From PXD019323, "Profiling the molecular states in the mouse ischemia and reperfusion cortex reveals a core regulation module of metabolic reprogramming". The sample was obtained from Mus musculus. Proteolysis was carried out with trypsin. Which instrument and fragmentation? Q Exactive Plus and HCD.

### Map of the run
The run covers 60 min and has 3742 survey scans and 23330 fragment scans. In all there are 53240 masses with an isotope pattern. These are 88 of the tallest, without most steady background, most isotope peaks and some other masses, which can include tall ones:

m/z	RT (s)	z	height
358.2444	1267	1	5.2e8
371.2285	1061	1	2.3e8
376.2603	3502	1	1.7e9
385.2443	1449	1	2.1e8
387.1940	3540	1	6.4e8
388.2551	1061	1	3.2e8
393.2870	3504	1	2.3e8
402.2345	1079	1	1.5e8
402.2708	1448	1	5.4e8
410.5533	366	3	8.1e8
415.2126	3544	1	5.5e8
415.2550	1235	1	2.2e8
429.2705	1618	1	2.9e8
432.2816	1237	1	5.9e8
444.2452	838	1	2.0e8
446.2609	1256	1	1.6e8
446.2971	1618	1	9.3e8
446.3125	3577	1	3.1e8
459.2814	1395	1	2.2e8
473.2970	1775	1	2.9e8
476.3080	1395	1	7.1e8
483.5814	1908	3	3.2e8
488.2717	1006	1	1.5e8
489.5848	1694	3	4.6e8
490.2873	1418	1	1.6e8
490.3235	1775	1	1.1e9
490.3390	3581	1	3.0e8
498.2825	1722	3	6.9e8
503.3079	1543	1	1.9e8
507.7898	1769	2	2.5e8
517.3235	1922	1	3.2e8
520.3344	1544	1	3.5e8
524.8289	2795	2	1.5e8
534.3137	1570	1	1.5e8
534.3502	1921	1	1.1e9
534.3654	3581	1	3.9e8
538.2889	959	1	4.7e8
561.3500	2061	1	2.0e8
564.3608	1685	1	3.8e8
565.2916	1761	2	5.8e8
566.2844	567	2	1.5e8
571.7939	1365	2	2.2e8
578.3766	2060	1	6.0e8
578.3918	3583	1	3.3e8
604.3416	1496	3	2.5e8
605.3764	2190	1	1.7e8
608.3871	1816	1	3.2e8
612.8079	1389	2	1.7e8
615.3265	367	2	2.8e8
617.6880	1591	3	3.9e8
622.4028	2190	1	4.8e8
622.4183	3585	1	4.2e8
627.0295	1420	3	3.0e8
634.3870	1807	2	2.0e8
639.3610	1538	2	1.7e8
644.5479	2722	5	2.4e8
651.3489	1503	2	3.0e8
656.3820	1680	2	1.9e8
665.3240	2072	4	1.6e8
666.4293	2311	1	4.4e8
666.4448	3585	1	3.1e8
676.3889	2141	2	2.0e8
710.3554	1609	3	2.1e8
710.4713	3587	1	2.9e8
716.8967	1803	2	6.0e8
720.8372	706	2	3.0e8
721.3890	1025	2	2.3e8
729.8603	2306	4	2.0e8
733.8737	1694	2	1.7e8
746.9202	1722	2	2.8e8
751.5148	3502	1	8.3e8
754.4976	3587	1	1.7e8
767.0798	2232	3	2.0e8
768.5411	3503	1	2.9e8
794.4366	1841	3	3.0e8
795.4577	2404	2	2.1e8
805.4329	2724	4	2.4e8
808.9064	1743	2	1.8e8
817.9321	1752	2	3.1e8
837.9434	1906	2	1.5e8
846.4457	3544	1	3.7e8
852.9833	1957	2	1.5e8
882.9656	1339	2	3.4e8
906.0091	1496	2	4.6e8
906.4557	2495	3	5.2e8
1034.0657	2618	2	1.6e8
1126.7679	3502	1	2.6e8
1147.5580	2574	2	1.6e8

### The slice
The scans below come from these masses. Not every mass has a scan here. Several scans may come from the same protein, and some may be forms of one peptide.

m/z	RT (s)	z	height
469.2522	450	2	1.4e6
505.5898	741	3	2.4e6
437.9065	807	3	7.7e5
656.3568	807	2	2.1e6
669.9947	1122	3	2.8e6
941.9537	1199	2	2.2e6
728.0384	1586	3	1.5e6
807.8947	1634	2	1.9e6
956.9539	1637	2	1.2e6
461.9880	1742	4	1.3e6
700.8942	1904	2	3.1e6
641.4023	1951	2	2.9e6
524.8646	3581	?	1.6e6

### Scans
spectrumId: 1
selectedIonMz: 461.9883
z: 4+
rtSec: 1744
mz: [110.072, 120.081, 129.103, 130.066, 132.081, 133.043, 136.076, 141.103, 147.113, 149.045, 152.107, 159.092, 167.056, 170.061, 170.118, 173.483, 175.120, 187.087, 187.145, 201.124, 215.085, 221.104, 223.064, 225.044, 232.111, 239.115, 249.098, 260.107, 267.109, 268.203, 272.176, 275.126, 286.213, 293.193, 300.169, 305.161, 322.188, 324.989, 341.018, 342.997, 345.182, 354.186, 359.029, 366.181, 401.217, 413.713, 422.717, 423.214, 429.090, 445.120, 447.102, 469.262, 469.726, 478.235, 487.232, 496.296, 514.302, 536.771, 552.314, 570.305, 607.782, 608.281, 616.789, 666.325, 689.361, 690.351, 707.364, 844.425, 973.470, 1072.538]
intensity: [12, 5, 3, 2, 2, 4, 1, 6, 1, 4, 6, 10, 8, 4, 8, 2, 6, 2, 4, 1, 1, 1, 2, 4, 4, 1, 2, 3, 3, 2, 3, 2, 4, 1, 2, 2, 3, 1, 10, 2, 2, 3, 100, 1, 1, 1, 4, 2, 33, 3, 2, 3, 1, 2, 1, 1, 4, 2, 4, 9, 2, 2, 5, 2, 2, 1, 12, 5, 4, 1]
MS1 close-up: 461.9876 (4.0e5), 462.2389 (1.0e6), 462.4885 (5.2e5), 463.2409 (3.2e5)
Matched peaks: 175.120 y1; 322.188 y2; 469.262 y3; 570.305 y4; 707.364 y5; 354.186 y5^2; 844.425 y6; 422.717 y6^2; 973.470 y7; 487.232 y7^2; 1072.538 y8; 536.771 y8^2; 616.789 y9^2; 666.325 y10^2; 300.169 b2; 514.302 b3; 305.161 y2-17; 689.361 y5-18; 345.182 y5-18^2; 413.713 y6-18^2; 478.235 y7-18^2; 607.782 y9-18^2; 608.281 y9-17^2; 496.296 b3-18; 272.176 a2; 366.181 VEH internal; 110.072 immonium H; 120.081 immonium F; 133.043 immonium C(cam); 159.092 immonium W
Rank 1: LWK(+86.04)VC(+57.02)VEHHTFFR
Estimated probability: 0.90
Other contenders: none
Protein: Band 4.1-like protein 3 (Epb41l3, Q9WV92) (or a close relative)

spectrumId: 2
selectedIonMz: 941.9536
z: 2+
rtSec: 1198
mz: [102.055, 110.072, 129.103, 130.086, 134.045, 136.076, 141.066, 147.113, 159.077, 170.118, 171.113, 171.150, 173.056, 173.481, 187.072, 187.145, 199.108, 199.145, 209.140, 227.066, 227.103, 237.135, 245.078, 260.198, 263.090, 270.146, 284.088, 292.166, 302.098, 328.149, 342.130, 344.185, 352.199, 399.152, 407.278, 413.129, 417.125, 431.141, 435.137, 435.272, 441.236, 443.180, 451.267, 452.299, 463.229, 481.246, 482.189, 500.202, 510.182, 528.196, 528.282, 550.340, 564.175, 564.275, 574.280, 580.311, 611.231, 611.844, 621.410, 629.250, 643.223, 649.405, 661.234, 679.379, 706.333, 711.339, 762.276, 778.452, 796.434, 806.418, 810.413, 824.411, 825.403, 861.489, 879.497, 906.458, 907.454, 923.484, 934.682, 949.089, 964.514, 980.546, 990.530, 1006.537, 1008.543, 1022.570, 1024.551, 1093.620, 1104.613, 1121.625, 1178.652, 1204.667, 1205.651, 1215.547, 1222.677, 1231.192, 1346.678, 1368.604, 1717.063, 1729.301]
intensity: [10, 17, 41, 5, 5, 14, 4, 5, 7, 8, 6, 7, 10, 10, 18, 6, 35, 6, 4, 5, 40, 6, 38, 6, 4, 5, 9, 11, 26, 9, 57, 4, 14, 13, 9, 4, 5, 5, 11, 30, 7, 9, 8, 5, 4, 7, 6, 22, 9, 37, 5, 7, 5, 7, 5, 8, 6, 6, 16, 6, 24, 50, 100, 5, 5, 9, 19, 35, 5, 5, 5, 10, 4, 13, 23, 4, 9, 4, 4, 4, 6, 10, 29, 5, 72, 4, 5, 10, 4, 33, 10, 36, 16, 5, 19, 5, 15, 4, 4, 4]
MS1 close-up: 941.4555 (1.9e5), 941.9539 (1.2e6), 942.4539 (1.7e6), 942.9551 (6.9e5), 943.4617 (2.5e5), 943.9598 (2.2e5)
Matched peaks: 134.045 y1; 263.090 y2; 435.137 y4; 564.175 y5; 661.234 y6; 762.276 y7; 199.145 b2; 435.272 b4; 649.405 b5; 778.452 b6; 879.497 b7; 1008.543 b8; 1121.625 b9; 1222.677 b10; 611.844 b10^2; 245.078 y2-18; 302.098 y3-18; 417.125 y4-18; 643.223 y6-18; 861.489 b7-18; 990.530 b8-18; 1104.613 b9-17; 1204.667 b10-18; 1205.651 b10-17; 171.150 a2; 407.278 a4; 621.410 a5; 980.546 a8; 159.077 GE-28 internal; 171.113 TP-28 internal; 173.056 DG internal; 187.072 GE internal; 199.108 TP internal; 209.140 VH-28 internal; 227.103 PE internal; 237.135 VH internal; 328.149 TPE internal; 342.130 PED internal; 344.185 K(+86.04)E internal; 352.199 HK(+86.04) internal; 399.152 PEDG internal; 431.141 EDGE internal; 441.236 EITP internal; 443.180 TPED internal; 451.267 VHK(+86.04) internal; 463.229 HK(+86.04)E-18 internal; 481.246 HK(+86.04)E internal; 528.196 PEDGE internal; 550.340 VVHK(+86.04) internal; 580.311 VHK(+86.04)E internal; 102.055 immonium E; 110.072 immonium H
Rank 1: VVVHK(+86.04)ETEITPEDGED
Estimated probability: 0.90
Other contenders: none
Protein: Band 4.1-like protein 3 (Epb41l3, Q9WV92)

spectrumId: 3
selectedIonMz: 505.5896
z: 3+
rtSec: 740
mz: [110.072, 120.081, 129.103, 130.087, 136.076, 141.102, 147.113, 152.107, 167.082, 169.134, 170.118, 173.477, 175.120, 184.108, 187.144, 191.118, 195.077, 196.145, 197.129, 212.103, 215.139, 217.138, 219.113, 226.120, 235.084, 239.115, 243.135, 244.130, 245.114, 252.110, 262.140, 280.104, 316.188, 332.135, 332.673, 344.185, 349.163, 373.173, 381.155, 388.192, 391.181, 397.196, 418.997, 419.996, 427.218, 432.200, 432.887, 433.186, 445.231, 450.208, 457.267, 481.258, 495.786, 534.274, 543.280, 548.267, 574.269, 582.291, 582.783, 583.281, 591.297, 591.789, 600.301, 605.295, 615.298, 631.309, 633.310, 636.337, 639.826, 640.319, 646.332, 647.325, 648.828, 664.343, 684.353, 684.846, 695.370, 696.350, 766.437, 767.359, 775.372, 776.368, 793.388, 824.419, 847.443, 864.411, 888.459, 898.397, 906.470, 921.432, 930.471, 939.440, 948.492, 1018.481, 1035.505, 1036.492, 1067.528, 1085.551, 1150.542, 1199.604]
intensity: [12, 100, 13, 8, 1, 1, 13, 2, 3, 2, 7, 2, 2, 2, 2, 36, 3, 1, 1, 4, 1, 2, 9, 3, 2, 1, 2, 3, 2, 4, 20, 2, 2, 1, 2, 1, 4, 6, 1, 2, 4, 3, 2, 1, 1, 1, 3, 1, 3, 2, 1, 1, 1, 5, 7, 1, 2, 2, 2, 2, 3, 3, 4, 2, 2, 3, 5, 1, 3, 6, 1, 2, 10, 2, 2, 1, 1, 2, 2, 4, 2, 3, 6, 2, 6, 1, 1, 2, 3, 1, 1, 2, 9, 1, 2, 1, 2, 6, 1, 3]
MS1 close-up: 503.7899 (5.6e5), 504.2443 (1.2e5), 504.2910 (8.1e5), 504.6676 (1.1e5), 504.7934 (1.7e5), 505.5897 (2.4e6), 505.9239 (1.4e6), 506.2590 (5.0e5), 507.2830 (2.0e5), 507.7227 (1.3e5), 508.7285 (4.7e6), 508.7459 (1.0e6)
Matched peaks: 147.113 y1; 262.140 y2; 391.181 y3; 633.310 y5; 847.443 y6; 948.492 y7; 1085.551 y8; 543.280 y8^2; 1199.604 y9; 600.301 y9^2; 648.828 y10^2; 432.887 y10^3; 219.113 b2; 129.103 y1-18; 130.087 y1-17; 244.130 y2-18; 245.114 y2-17; 373.173 y3-18; 615.298 y5-18; 534.274 y8-18^2; 591.297 y9-18^2; 591.789 y9-17^2; 639.826 y10-18^2; 640.319 y10-17^2; 191.118 a2; 184.108 PN-28 internal; 212.103 PN internal; 215.139 EL-28 internal; 239.115 HT internal; 243.135 EL internal; 252.110 NH internal; 316.188 TK(+86.04) internal; 344.185 K(+86.04)E internal; 349.163 PNH internal; 427.218 TK(+86.04)E-18 internal; 445.231 TK(+86.04)E internal; 450.208 PNHT internal; 457.267 K(+86.04)EL internal; 582.291 HTK(+86.04)E internal; 664.343 PNHTK(+86.04) internal; 793.388 PNHTK(+86.04)E internal; 110.072 immonium H; 120.081 immonium F
Rank 1: FAPNHTK(+86.04)ELEDK
Estimated probability: 0.90
Other contenders: none
Protein: Band 4.1-like protein 3 (Epb41l3, Q9WV92)

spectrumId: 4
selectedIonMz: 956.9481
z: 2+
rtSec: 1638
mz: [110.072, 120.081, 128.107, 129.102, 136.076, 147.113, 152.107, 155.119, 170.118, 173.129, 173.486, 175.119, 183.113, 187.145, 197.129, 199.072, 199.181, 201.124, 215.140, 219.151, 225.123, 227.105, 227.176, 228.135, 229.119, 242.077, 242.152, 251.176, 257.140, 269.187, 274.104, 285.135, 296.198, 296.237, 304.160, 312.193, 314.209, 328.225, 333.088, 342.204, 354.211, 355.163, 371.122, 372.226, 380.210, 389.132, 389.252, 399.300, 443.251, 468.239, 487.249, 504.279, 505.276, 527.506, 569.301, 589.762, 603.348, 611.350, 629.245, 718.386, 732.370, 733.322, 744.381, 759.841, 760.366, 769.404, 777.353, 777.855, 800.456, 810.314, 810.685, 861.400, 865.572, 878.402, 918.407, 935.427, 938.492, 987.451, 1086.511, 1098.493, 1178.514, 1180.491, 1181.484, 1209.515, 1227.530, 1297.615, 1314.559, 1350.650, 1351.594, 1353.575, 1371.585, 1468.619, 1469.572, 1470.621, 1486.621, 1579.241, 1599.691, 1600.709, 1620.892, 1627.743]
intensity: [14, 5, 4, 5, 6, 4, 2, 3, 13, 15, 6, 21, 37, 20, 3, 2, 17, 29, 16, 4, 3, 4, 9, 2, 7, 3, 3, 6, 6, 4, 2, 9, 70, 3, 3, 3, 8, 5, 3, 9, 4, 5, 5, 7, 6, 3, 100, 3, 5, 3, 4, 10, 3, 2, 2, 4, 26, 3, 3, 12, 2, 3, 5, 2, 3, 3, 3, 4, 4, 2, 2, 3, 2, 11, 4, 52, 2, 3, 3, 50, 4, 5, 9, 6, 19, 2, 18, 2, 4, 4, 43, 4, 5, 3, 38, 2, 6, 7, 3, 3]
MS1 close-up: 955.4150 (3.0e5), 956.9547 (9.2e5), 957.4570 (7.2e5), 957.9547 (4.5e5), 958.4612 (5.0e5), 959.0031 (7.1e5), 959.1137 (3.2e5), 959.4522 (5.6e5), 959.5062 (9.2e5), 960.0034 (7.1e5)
Matched peaks: 175.119 y1; 389.252 y2; 504.279 y3; 603.348 y4; 878.402 y6; 935.427 y7; 1098.493 y8; 1227.530 y9; 1314.559 y10; 1371.585 y11; 1486.621 y12; 1599.691 y13; 201.124 b2; 314.209 b3; 372.226 y2-17; 487.249 y3-17; 918.407 y7-17; 1209.515 y9-18; 1353.575 y11-18; 1468.619 y12-18; 1469.572 y12-17; 183.113 b2-18; 296.198 b3-18; 173.129 a2; 187.145 TL-28 internal; 197.129 TL-18 internal; 199.181 LL-28 internal; 215.140 TL internal; 227.176 LL internal; 229.119 LD internal; 274.104 GSE internal; 328.225 TLL internal; 333.088 GC(+57.02)D internal; 342.204 LLD internal; 389.132 DGSE internal; 443.251 TLLD internal; 136.076 immonium Y
Rank 1: VTLLDGSEYGC(+57.02)DVDK(+86.04)R
Estimated probability: 0.90
Other contenders: none
Protein: Band 4.1-like protein 3 (Epb41l3, Q9WV92)

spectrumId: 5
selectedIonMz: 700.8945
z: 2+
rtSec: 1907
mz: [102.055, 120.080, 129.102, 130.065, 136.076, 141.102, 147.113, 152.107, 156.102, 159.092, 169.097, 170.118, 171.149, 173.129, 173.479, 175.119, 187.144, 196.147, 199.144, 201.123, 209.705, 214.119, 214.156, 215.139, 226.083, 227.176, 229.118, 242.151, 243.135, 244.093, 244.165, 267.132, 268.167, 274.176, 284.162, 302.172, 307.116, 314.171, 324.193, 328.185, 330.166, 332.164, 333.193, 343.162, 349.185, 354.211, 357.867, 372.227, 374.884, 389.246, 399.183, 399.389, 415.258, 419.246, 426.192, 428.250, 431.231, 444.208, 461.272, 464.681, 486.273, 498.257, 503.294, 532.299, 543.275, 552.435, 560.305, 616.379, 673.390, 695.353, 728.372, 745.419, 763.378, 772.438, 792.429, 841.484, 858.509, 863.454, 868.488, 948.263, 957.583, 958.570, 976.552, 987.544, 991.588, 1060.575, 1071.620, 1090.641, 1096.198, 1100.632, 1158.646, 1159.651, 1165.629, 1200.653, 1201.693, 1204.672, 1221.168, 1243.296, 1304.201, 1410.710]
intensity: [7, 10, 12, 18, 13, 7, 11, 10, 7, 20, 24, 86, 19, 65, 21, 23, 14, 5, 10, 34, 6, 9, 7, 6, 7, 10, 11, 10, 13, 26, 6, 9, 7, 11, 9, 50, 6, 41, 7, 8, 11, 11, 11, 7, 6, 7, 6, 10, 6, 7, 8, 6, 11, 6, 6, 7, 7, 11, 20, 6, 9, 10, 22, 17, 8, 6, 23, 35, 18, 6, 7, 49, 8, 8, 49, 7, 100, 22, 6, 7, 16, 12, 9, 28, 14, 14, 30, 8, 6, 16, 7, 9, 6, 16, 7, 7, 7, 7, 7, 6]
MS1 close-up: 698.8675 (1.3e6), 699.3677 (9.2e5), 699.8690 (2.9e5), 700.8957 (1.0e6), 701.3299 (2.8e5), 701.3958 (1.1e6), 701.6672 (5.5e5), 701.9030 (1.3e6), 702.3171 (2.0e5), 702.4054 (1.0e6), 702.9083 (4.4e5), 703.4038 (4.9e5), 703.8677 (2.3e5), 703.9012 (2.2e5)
Matched peaks: 175.119 y1; 389.246 y2; 503.294 y3; 616.379 y4; 745.419 y5; 858.509 y6; 957.583 y7; 1071.620 y8; 1200.653 y9; 201.123 b2; 330.166 b3; 444.208 b4; 543.275 b5; 372.227 y2-17; 486.273 y3-17; 841.484 y6-17; 173.129 a2; 302.172 a3; 343.162 ENV internal; 102.055 immonium E
Rank 1: SLENVLEINK(+86.04)R
Estimated probability: 0.90
Other contenders: none
Protein: Disks large homolog 4 (Dlg4, Q62108)

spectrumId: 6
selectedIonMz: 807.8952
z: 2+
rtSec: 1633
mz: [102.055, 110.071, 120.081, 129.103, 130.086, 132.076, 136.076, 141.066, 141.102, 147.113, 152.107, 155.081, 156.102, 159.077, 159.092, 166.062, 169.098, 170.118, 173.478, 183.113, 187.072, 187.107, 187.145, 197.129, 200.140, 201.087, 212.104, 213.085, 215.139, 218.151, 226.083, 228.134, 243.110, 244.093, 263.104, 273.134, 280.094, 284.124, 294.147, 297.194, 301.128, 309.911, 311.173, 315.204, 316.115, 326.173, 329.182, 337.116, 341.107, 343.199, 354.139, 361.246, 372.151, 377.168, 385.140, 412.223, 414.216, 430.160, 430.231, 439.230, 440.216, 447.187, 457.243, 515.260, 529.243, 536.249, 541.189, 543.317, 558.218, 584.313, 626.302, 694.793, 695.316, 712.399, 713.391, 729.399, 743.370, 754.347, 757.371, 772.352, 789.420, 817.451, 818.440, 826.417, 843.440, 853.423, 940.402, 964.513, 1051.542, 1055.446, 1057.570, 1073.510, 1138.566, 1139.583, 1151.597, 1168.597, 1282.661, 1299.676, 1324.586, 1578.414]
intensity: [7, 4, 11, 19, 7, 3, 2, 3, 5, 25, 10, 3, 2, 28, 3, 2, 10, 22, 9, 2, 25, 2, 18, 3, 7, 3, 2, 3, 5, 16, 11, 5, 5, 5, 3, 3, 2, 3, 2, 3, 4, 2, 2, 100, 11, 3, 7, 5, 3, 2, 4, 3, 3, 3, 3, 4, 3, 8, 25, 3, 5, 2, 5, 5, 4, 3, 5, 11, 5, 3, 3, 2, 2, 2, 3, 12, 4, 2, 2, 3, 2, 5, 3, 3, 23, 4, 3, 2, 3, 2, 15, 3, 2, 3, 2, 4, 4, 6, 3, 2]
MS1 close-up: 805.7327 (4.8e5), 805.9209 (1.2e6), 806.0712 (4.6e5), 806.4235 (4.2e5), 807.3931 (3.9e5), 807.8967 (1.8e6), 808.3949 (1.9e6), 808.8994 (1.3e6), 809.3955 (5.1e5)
Matched peaks: 147.113 y1; 218.151 y2; 315.204 y3; 430.231 y4; 543.317 y5; 729.399 y6; 843.440 y7; 1057.570 y8; 1299.676 y10; 187.072 b2; 316.115 b3; 430.160 b4; 558.218 b5; 772.352 b6; 129.103 y1-18; 130.086 y1-17; 200.140 y2-18; 297.194 y3-18; 412.223 y4-18; 826.417 y7-17; 1168.597 y9-17; 584.313 y9-18^2; 1282.661 y10-17; 541.189 b5-17; 754.347 b6-18; 1055.446 b8-17; 159.077 a2; 141.102 PA-28 internal; 169.098 PA internal; 201.087 AE internal; 226.083 EN-18 internal; 243.110 NQ internal; 244.093 EN internal; 273.134 NW-28 internal; 284.124 DPA internal; 301.128 NW internal; 326.173 LDP internal; 329.182 K(+86.04)N internal; 343.199 QK(+86.04) internal; 372.151 ENQ internal; 414.216 NWL internal; 457.243 NQK(+86.04) internal; 515.260 K(+86.04)NW internal; 529.243 NWLD internal; 102.055 immonium E; 159.092 immonium W
Rank 1: DAENQK(+86.04)NWLDPAK
Estimated probability: 0.90
Other contenders: none
Protein: Band 4.1-like protein 3 (Epb41l3, Q9WV92)

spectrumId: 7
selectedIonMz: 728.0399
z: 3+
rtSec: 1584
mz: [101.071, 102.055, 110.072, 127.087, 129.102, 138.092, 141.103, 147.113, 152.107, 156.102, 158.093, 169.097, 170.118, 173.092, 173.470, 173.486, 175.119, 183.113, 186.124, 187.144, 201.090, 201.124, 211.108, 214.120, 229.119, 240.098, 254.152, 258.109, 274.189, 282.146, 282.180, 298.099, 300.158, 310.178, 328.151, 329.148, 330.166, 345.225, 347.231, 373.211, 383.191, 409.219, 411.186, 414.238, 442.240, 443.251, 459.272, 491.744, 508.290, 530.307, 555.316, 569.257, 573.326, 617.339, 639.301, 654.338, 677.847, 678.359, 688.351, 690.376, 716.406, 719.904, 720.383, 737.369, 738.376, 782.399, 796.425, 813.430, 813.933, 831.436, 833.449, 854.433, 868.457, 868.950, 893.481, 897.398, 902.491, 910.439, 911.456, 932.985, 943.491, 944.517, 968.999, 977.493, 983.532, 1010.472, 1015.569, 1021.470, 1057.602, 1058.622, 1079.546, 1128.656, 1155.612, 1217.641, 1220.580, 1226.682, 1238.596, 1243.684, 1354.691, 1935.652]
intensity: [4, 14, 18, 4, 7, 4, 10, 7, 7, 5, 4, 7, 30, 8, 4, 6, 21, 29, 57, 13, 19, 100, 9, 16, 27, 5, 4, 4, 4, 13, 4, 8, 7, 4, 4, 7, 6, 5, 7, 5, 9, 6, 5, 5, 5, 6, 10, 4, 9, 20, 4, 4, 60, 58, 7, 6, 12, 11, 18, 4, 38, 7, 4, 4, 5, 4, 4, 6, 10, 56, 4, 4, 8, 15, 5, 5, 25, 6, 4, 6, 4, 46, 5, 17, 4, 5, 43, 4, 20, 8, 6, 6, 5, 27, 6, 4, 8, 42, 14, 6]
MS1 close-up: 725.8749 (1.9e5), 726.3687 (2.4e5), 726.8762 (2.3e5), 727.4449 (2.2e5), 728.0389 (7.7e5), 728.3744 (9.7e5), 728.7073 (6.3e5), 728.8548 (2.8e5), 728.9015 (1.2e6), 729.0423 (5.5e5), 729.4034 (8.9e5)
Matched peaks: 175.119 y1; 274.189 y2; 345.225 y3; 459.272 y4; 530.307 y5; 617.339 y6; 716.406 y7; 831.436 y8; 944.517 y9; 1057.602 y10; 1217.641 y11; 1354.691 y12; 677.847 y12^2; 813.430 y14^2; 977.493 y17^2; 229.119 b2; 300.158 b3; 1238.596 b10; 158.093 y1-17; 442.240 y4-17; 868.457 y15-18^2; 868.950 y15-17^2; 932.985 y16-18^2; 968.999 y17-17^2; 211.108 b2-18; 282.146 b3-18; 411.186 b4-18; 1220.580 b10-18; 910.439 b16-18^2; 102.055 a1; 201.124 a2; 173.092 AE-28 internal; 201.090 AE internal; 240.098 EQ-18 internal; 258.109 EQ internal; 298.099 HC(+57.02) internal; 329.148 AEQ internal; 409.219 GK(+86.04)H internal; 569.257 GK(+86.04)HC(+57.02) internal; 101.071 immonium Q; 110.072 immonium H; 813.933 y14^2 isotope
Rank 1: EVAEQGK(+86.04)HC(+57.02)ILDVSANAVR
Estimated probability: 0.90
Other contenders: none
Protein: Disks large homolog 4 (Dlg4, Q62108)

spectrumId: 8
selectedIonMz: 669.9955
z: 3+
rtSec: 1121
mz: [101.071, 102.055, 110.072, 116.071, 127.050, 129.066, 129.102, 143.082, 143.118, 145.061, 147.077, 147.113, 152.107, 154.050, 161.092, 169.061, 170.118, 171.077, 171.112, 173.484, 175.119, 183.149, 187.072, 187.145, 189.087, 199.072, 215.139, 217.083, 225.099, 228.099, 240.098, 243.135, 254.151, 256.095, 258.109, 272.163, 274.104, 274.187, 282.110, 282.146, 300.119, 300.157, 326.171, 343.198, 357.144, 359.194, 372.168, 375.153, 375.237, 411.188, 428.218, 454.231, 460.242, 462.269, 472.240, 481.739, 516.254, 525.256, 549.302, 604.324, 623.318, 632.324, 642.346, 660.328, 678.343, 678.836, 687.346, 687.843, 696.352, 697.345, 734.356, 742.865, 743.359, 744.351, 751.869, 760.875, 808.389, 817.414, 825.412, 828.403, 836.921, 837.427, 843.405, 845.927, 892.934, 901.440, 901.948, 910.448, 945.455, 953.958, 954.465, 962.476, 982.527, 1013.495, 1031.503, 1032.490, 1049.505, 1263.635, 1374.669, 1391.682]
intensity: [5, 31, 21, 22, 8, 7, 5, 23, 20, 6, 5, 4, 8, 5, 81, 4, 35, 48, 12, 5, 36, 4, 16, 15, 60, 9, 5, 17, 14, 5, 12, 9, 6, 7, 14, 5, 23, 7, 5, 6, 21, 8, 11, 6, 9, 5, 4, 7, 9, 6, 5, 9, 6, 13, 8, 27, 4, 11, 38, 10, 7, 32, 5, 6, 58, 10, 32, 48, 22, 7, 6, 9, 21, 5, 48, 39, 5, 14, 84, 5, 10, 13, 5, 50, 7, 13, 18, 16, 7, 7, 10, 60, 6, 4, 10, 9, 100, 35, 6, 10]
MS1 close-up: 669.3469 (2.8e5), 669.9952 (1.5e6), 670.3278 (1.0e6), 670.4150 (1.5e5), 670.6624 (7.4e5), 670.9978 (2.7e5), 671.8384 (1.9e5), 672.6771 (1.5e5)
Matched peaks: 175.119 y1; 274.187 y2; 375.237 y3; 462.269 y4; 549.302 y5; 678.343 y6; 825.412 y7; 962.476 y8; 481.739 y8^2; 1049.505 y9; 525.256 y9^2; 1263.635 y10; 632.324 y10^2; 696.352 y11^2; 760.875 y12^2; 817.414 y13^2; 845.927 y14^2; 910.448 y15^2; 953.958 y16^2; 189.087 b2; 375.153 b4; 660.328 y6-18; 808.389 y7-17; 1031.503 y9-18; 516.254 y9-18^2; 623.318 y10-18^2; 1374.669 y11-17; 687.346 y11-18^2; 687.843 y11-17^2; 751.869 y12-18^2; 836.921 y14-18^2; 901.440 y15-18^2; 171.077 b2-18; 300.119 b3-18; 357.144 b4-18; 161.092 a2; 143.118 GL-28 internal; 169.061 EG-18 internal; 171.112 GL internal; 187.072 EG internal; 199.072 SE-18 internal; 215.139 LE-28 internal; 217.083 SE internal; 225.099 SH internal; 240.098 EQ-18 internal; 243.135 LE internal; 256.095 SEG-18 internal; 258.109 EQ internal; 274.104 SEG internal; 282.146 EGL-18 internal; 300.157 EGL internal; 343.198 QK(+86.04) internal; 372.168 SHF internal; 428.218 GLEQ internal; 454.231 EQK(+86.04)-18 internal; 472.240 EQK(+86.04) internal; 101.071 immonium Q; 102.055 immonium E; 110.072 immonium H; 837.427 y14-18^2 isotope; 901.948 y15-18^2 isotope; 954.465 y16^2 isotope
Rank 1: TSEGLEQK(+86.04)SHFESSTVR
Estimated probability: 0.90
Other contenders: none
Protein: Band 4.1-like protein 3 (Epb41l3, Q9WV92)

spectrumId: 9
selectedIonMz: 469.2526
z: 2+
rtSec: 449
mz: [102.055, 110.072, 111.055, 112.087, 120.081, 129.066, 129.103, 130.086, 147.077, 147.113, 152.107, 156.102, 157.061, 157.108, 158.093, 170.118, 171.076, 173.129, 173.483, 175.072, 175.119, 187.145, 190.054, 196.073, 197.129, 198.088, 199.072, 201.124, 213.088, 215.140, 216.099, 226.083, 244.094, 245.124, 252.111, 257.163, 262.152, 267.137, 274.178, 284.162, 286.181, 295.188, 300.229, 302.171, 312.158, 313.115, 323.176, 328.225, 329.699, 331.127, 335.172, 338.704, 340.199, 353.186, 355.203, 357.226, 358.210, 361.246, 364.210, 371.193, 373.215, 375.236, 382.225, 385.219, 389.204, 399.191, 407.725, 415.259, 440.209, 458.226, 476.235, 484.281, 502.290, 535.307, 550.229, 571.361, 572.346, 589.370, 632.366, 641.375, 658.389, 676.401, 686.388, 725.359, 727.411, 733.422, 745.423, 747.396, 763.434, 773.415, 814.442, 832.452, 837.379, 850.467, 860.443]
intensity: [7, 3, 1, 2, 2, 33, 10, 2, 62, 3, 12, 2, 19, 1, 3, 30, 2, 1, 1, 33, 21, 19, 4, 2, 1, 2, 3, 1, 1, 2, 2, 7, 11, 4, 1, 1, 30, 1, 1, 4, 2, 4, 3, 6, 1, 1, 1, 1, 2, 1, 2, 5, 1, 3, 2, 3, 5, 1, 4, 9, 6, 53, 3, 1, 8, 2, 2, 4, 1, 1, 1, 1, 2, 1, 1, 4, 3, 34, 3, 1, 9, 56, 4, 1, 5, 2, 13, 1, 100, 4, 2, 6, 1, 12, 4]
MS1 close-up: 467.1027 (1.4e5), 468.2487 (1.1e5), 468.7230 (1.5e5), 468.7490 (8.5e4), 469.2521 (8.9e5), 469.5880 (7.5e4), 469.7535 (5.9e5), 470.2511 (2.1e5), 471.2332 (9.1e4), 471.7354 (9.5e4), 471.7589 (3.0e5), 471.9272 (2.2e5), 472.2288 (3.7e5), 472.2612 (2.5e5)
Matched peaks: 175.119 y1; 262.152 y2; 375.236 y3; 589.370 y4; 295.188 y4^2; 676.401 y5; 338.704 y5^2; 763.434 y6; 850.467 y7; 175.072 b2; 157.108 y1-18; 158.093 y1-17; 245.124 y2-17; 357.226 y3-18; 358.210 y3-17; 571.361 y4-18; 572.346 y4-17; 286.181 y4-18^2; 658.389 y5-18; 329.699 y5-18^2; 745.423 y6-18; 373.215 y6-18^2; 832.452 y7-18; 157.061 b2-18; 244.094 b3-18; 331.127 b4-18; 147.077 a2; 173.129 LS-28 internal; 201.124 LS internal; 274.178 SK(+86.04)-28 internal; 284.162 SK(+86.04)-18 internal; 300.229 K(+86.04)L-28 internal; 302.171 SK(+86.04) internal; 328.225 K(+86.04)L internal; 371.193 SSK(+86.04)-18 internal; 389.204 SSK(+86.04) internal; 415.259 SK(+86.04)L internal; 476.235 SSSK(+86.04) internal; 502.290 SSK(+86.04)L internal; 112.087 immonium R-17
Rank 1: SSSSK(+86.04)LSR
Estimated probability: 0.90
Other contenders: none
Protein: Band 4.1-like protein 3 (Epb41l3, Q9WV92)

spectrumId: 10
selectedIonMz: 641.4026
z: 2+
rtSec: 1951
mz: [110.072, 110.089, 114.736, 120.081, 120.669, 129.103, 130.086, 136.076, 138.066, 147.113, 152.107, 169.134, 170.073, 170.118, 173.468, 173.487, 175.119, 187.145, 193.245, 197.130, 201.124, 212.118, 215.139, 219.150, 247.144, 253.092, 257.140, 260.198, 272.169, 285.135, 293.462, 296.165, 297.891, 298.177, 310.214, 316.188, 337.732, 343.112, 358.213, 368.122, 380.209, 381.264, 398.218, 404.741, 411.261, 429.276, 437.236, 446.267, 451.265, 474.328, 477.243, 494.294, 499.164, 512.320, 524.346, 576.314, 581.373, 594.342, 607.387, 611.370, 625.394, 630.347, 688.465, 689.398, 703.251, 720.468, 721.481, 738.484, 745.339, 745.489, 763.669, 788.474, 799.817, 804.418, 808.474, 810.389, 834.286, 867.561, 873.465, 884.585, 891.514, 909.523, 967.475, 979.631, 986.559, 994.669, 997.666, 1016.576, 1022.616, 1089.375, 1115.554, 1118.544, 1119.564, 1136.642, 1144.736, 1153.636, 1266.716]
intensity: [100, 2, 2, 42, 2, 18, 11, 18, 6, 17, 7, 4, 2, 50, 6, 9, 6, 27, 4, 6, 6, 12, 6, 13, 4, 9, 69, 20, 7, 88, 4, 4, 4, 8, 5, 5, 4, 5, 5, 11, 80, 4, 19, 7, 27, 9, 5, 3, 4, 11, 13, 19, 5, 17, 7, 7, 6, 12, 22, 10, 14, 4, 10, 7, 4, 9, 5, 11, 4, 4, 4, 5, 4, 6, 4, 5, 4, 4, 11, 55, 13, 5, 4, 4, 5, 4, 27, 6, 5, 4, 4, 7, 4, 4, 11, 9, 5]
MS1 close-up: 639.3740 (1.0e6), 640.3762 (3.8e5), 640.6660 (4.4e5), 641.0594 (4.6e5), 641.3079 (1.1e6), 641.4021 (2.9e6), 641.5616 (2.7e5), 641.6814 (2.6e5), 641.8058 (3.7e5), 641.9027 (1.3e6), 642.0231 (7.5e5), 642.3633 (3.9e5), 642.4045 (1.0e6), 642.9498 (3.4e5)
Matched peaks: 147.113 y1; 260.198 y2; 474.328 y4; 688.465 y5; 884.585 y7; 997.666 y8; 1144.736 y9; 285.135 b2; 398.218 b3; 594.342 b5; 808.474 b6; 404.741 b6^2; 909.523 b7; 129.103 y1-18; 130.086 y1-17; 867.561 y7-17; 380.209 b3-18; 891.514 b7-18; 257.140 a2; 169.134 PV-28 internal; 187.145 TI-28 internal; 197.130 PV internal; 215.139 TI internal; 298.177 K(+86.04)T-18 internal; 310.214 LPV internal; 316.188 K(+86.04)T internal; 358.213 FLP internal; 411.261 PVK(+86.04) internal; 524.346 LPVK(+86.04) internal; 625.394 PVK(+86.04)TI internal; 738.484 PVK(+86.04)TIL internal; 110.072 immonium H; 120.081 immonium F
Rank 1: HFLPVK(+86.04)TILK
Estimated probability: 0.90
Other contenders: none
Protein: Beta-hexosaminidase subunit beta (Hexb, P20060)

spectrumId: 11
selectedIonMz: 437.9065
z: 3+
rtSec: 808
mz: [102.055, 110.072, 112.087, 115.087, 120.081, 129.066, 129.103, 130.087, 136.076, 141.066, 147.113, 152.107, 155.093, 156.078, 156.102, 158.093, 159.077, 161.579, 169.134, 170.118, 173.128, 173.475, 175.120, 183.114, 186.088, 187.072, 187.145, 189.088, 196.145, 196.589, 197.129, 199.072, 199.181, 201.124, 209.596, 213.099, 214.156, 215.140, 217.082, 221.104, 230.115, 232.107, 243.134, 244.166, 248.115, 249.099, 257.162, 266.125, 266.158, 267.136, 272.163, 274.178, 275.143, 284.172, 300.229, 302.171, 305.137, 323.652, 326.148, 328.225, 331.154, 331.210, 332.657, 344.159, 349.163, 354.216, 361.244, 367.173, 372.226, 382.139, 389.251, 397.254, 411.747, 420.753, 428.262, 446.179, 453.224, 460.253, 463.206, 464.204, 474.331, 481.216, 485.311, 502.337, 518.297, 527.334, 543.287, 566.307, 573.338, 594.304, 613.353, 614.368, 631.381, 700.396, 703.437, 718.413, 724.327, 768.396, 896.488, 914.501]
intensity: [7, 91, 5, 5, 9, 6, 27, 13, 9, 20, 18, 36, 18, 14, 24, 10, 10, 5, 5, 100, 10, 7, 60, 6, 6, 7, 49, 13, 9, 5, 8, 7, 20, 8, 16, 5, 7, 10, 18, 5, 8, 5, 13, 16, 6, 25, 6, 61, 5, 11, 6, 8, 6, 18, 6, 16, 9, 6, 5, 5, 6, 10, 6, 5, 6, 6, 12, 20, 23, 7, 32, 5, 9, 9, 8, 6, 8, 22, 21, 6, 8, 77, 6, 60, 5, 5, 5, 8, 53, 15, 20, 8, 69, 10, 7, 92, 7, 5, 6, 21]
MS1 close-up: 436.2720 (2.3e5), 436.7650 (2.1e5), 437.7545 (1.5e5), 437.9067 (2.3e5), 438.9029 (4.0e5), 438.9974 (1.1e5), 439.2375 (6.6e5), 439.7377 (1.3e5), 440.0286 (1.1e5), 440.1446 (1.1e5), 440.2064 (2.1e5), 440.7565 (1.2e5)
Matched peaks: 175.120 y1; 389.251 y2; 502.337 y3; 631.381 y4; 718.413 y5; 266.125 b2; 367.173 b3; 481.216 b4; 594.304 b5; 158.093 y1-17; 372.226 y2-17; 485.311 y3-17; 700.396 y5-18; 248.115 b2-18; 249.099 b2-17; 349.163 b3-18; 463.206 b4-18; 232.107 b4-18^2; 332.657 b6-17^2; 453.224 b8-18^2; 566.307 a5; 173.128 IS-28 internal; 183.114 IS-18 internal; 189.088 SE-28 internal; 199.072 SE-18 internal; 201.124 IS internal; 215.140 EL-28 internal; 217.082 SE internal; 230.115 QT internal; 243.134 EL internal; 300.229 LK(+86.04)-28 internal; 326.148 QTN-18 internal; 328.225 LK(+86.04) internal; 344.159 QTN internal; 102.055 immonium E; 110.072 immonium H; 112.087 immonium R-17
Rank 1: HQTNISELK(+86.04)R
Estimated probability: 0.90
Other contenders: none
Protein: Band 4.1-like protein 3 (Epb41l3, Q9WV92)

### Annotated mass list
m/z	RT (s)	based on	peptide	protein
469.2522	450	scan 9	SSSSK(+86.04)LSR	Epb41l3
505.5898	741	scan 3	FAPNHTK(+86.04)ELEDK	Epb41l3
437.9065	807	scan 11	HQTNISELK(+86.04)R	Epb41l3
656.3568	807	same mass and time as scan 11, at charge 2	HQTNISELK(+86.04)R	Epb41l3
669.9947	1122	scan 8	TSEGLEQK(+86.04)SHFESSTVR	Epb41l3
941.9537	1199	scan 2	VVVHK(+86.04)ETEITPEDGED	Epb41l3
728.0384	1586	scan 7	EVAEQGK(+86.04)HC(+57.02)ILDVSANAVR	Dlg4
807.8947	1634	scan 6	DAENQK(+86.04)NWLDPAK	Epb41l3
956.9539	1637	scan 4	VTLLDGSEYGC(+57.02)DVDK(+86.04)R	Epb41l3
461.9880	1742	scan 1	LWK(+86.04)VC(+57.02)VEHHTFFR	Epb41l3 (or a close relative)
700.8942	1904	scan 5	SLENVLEINK(+86.04)R	Dlg4
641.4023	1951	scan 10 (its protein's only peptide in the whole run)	HFLPVK(+86.04)TILK	Hexb (rests on one peptide)
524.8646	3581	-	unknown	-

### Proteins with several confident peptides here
- Scans 1, 2, 3, 4, 6, 8, 9 and 11: 8 peptides of Band 4.1-like protein 3 (Epb41l3, Q9WV92). These scans cover residues 99-106, 122-137, 165-177, 263-274, 384-396, 570-579, 778-794 and 914-929 of its 929 residues. 1 of the peptides could also come from a close relative.
- Scans 5 and 7: 2 peptides of Disks large homolog 4 (Dlg4, Q62108). These scans cover residues 618-636 and 654-664 of its 724 residues.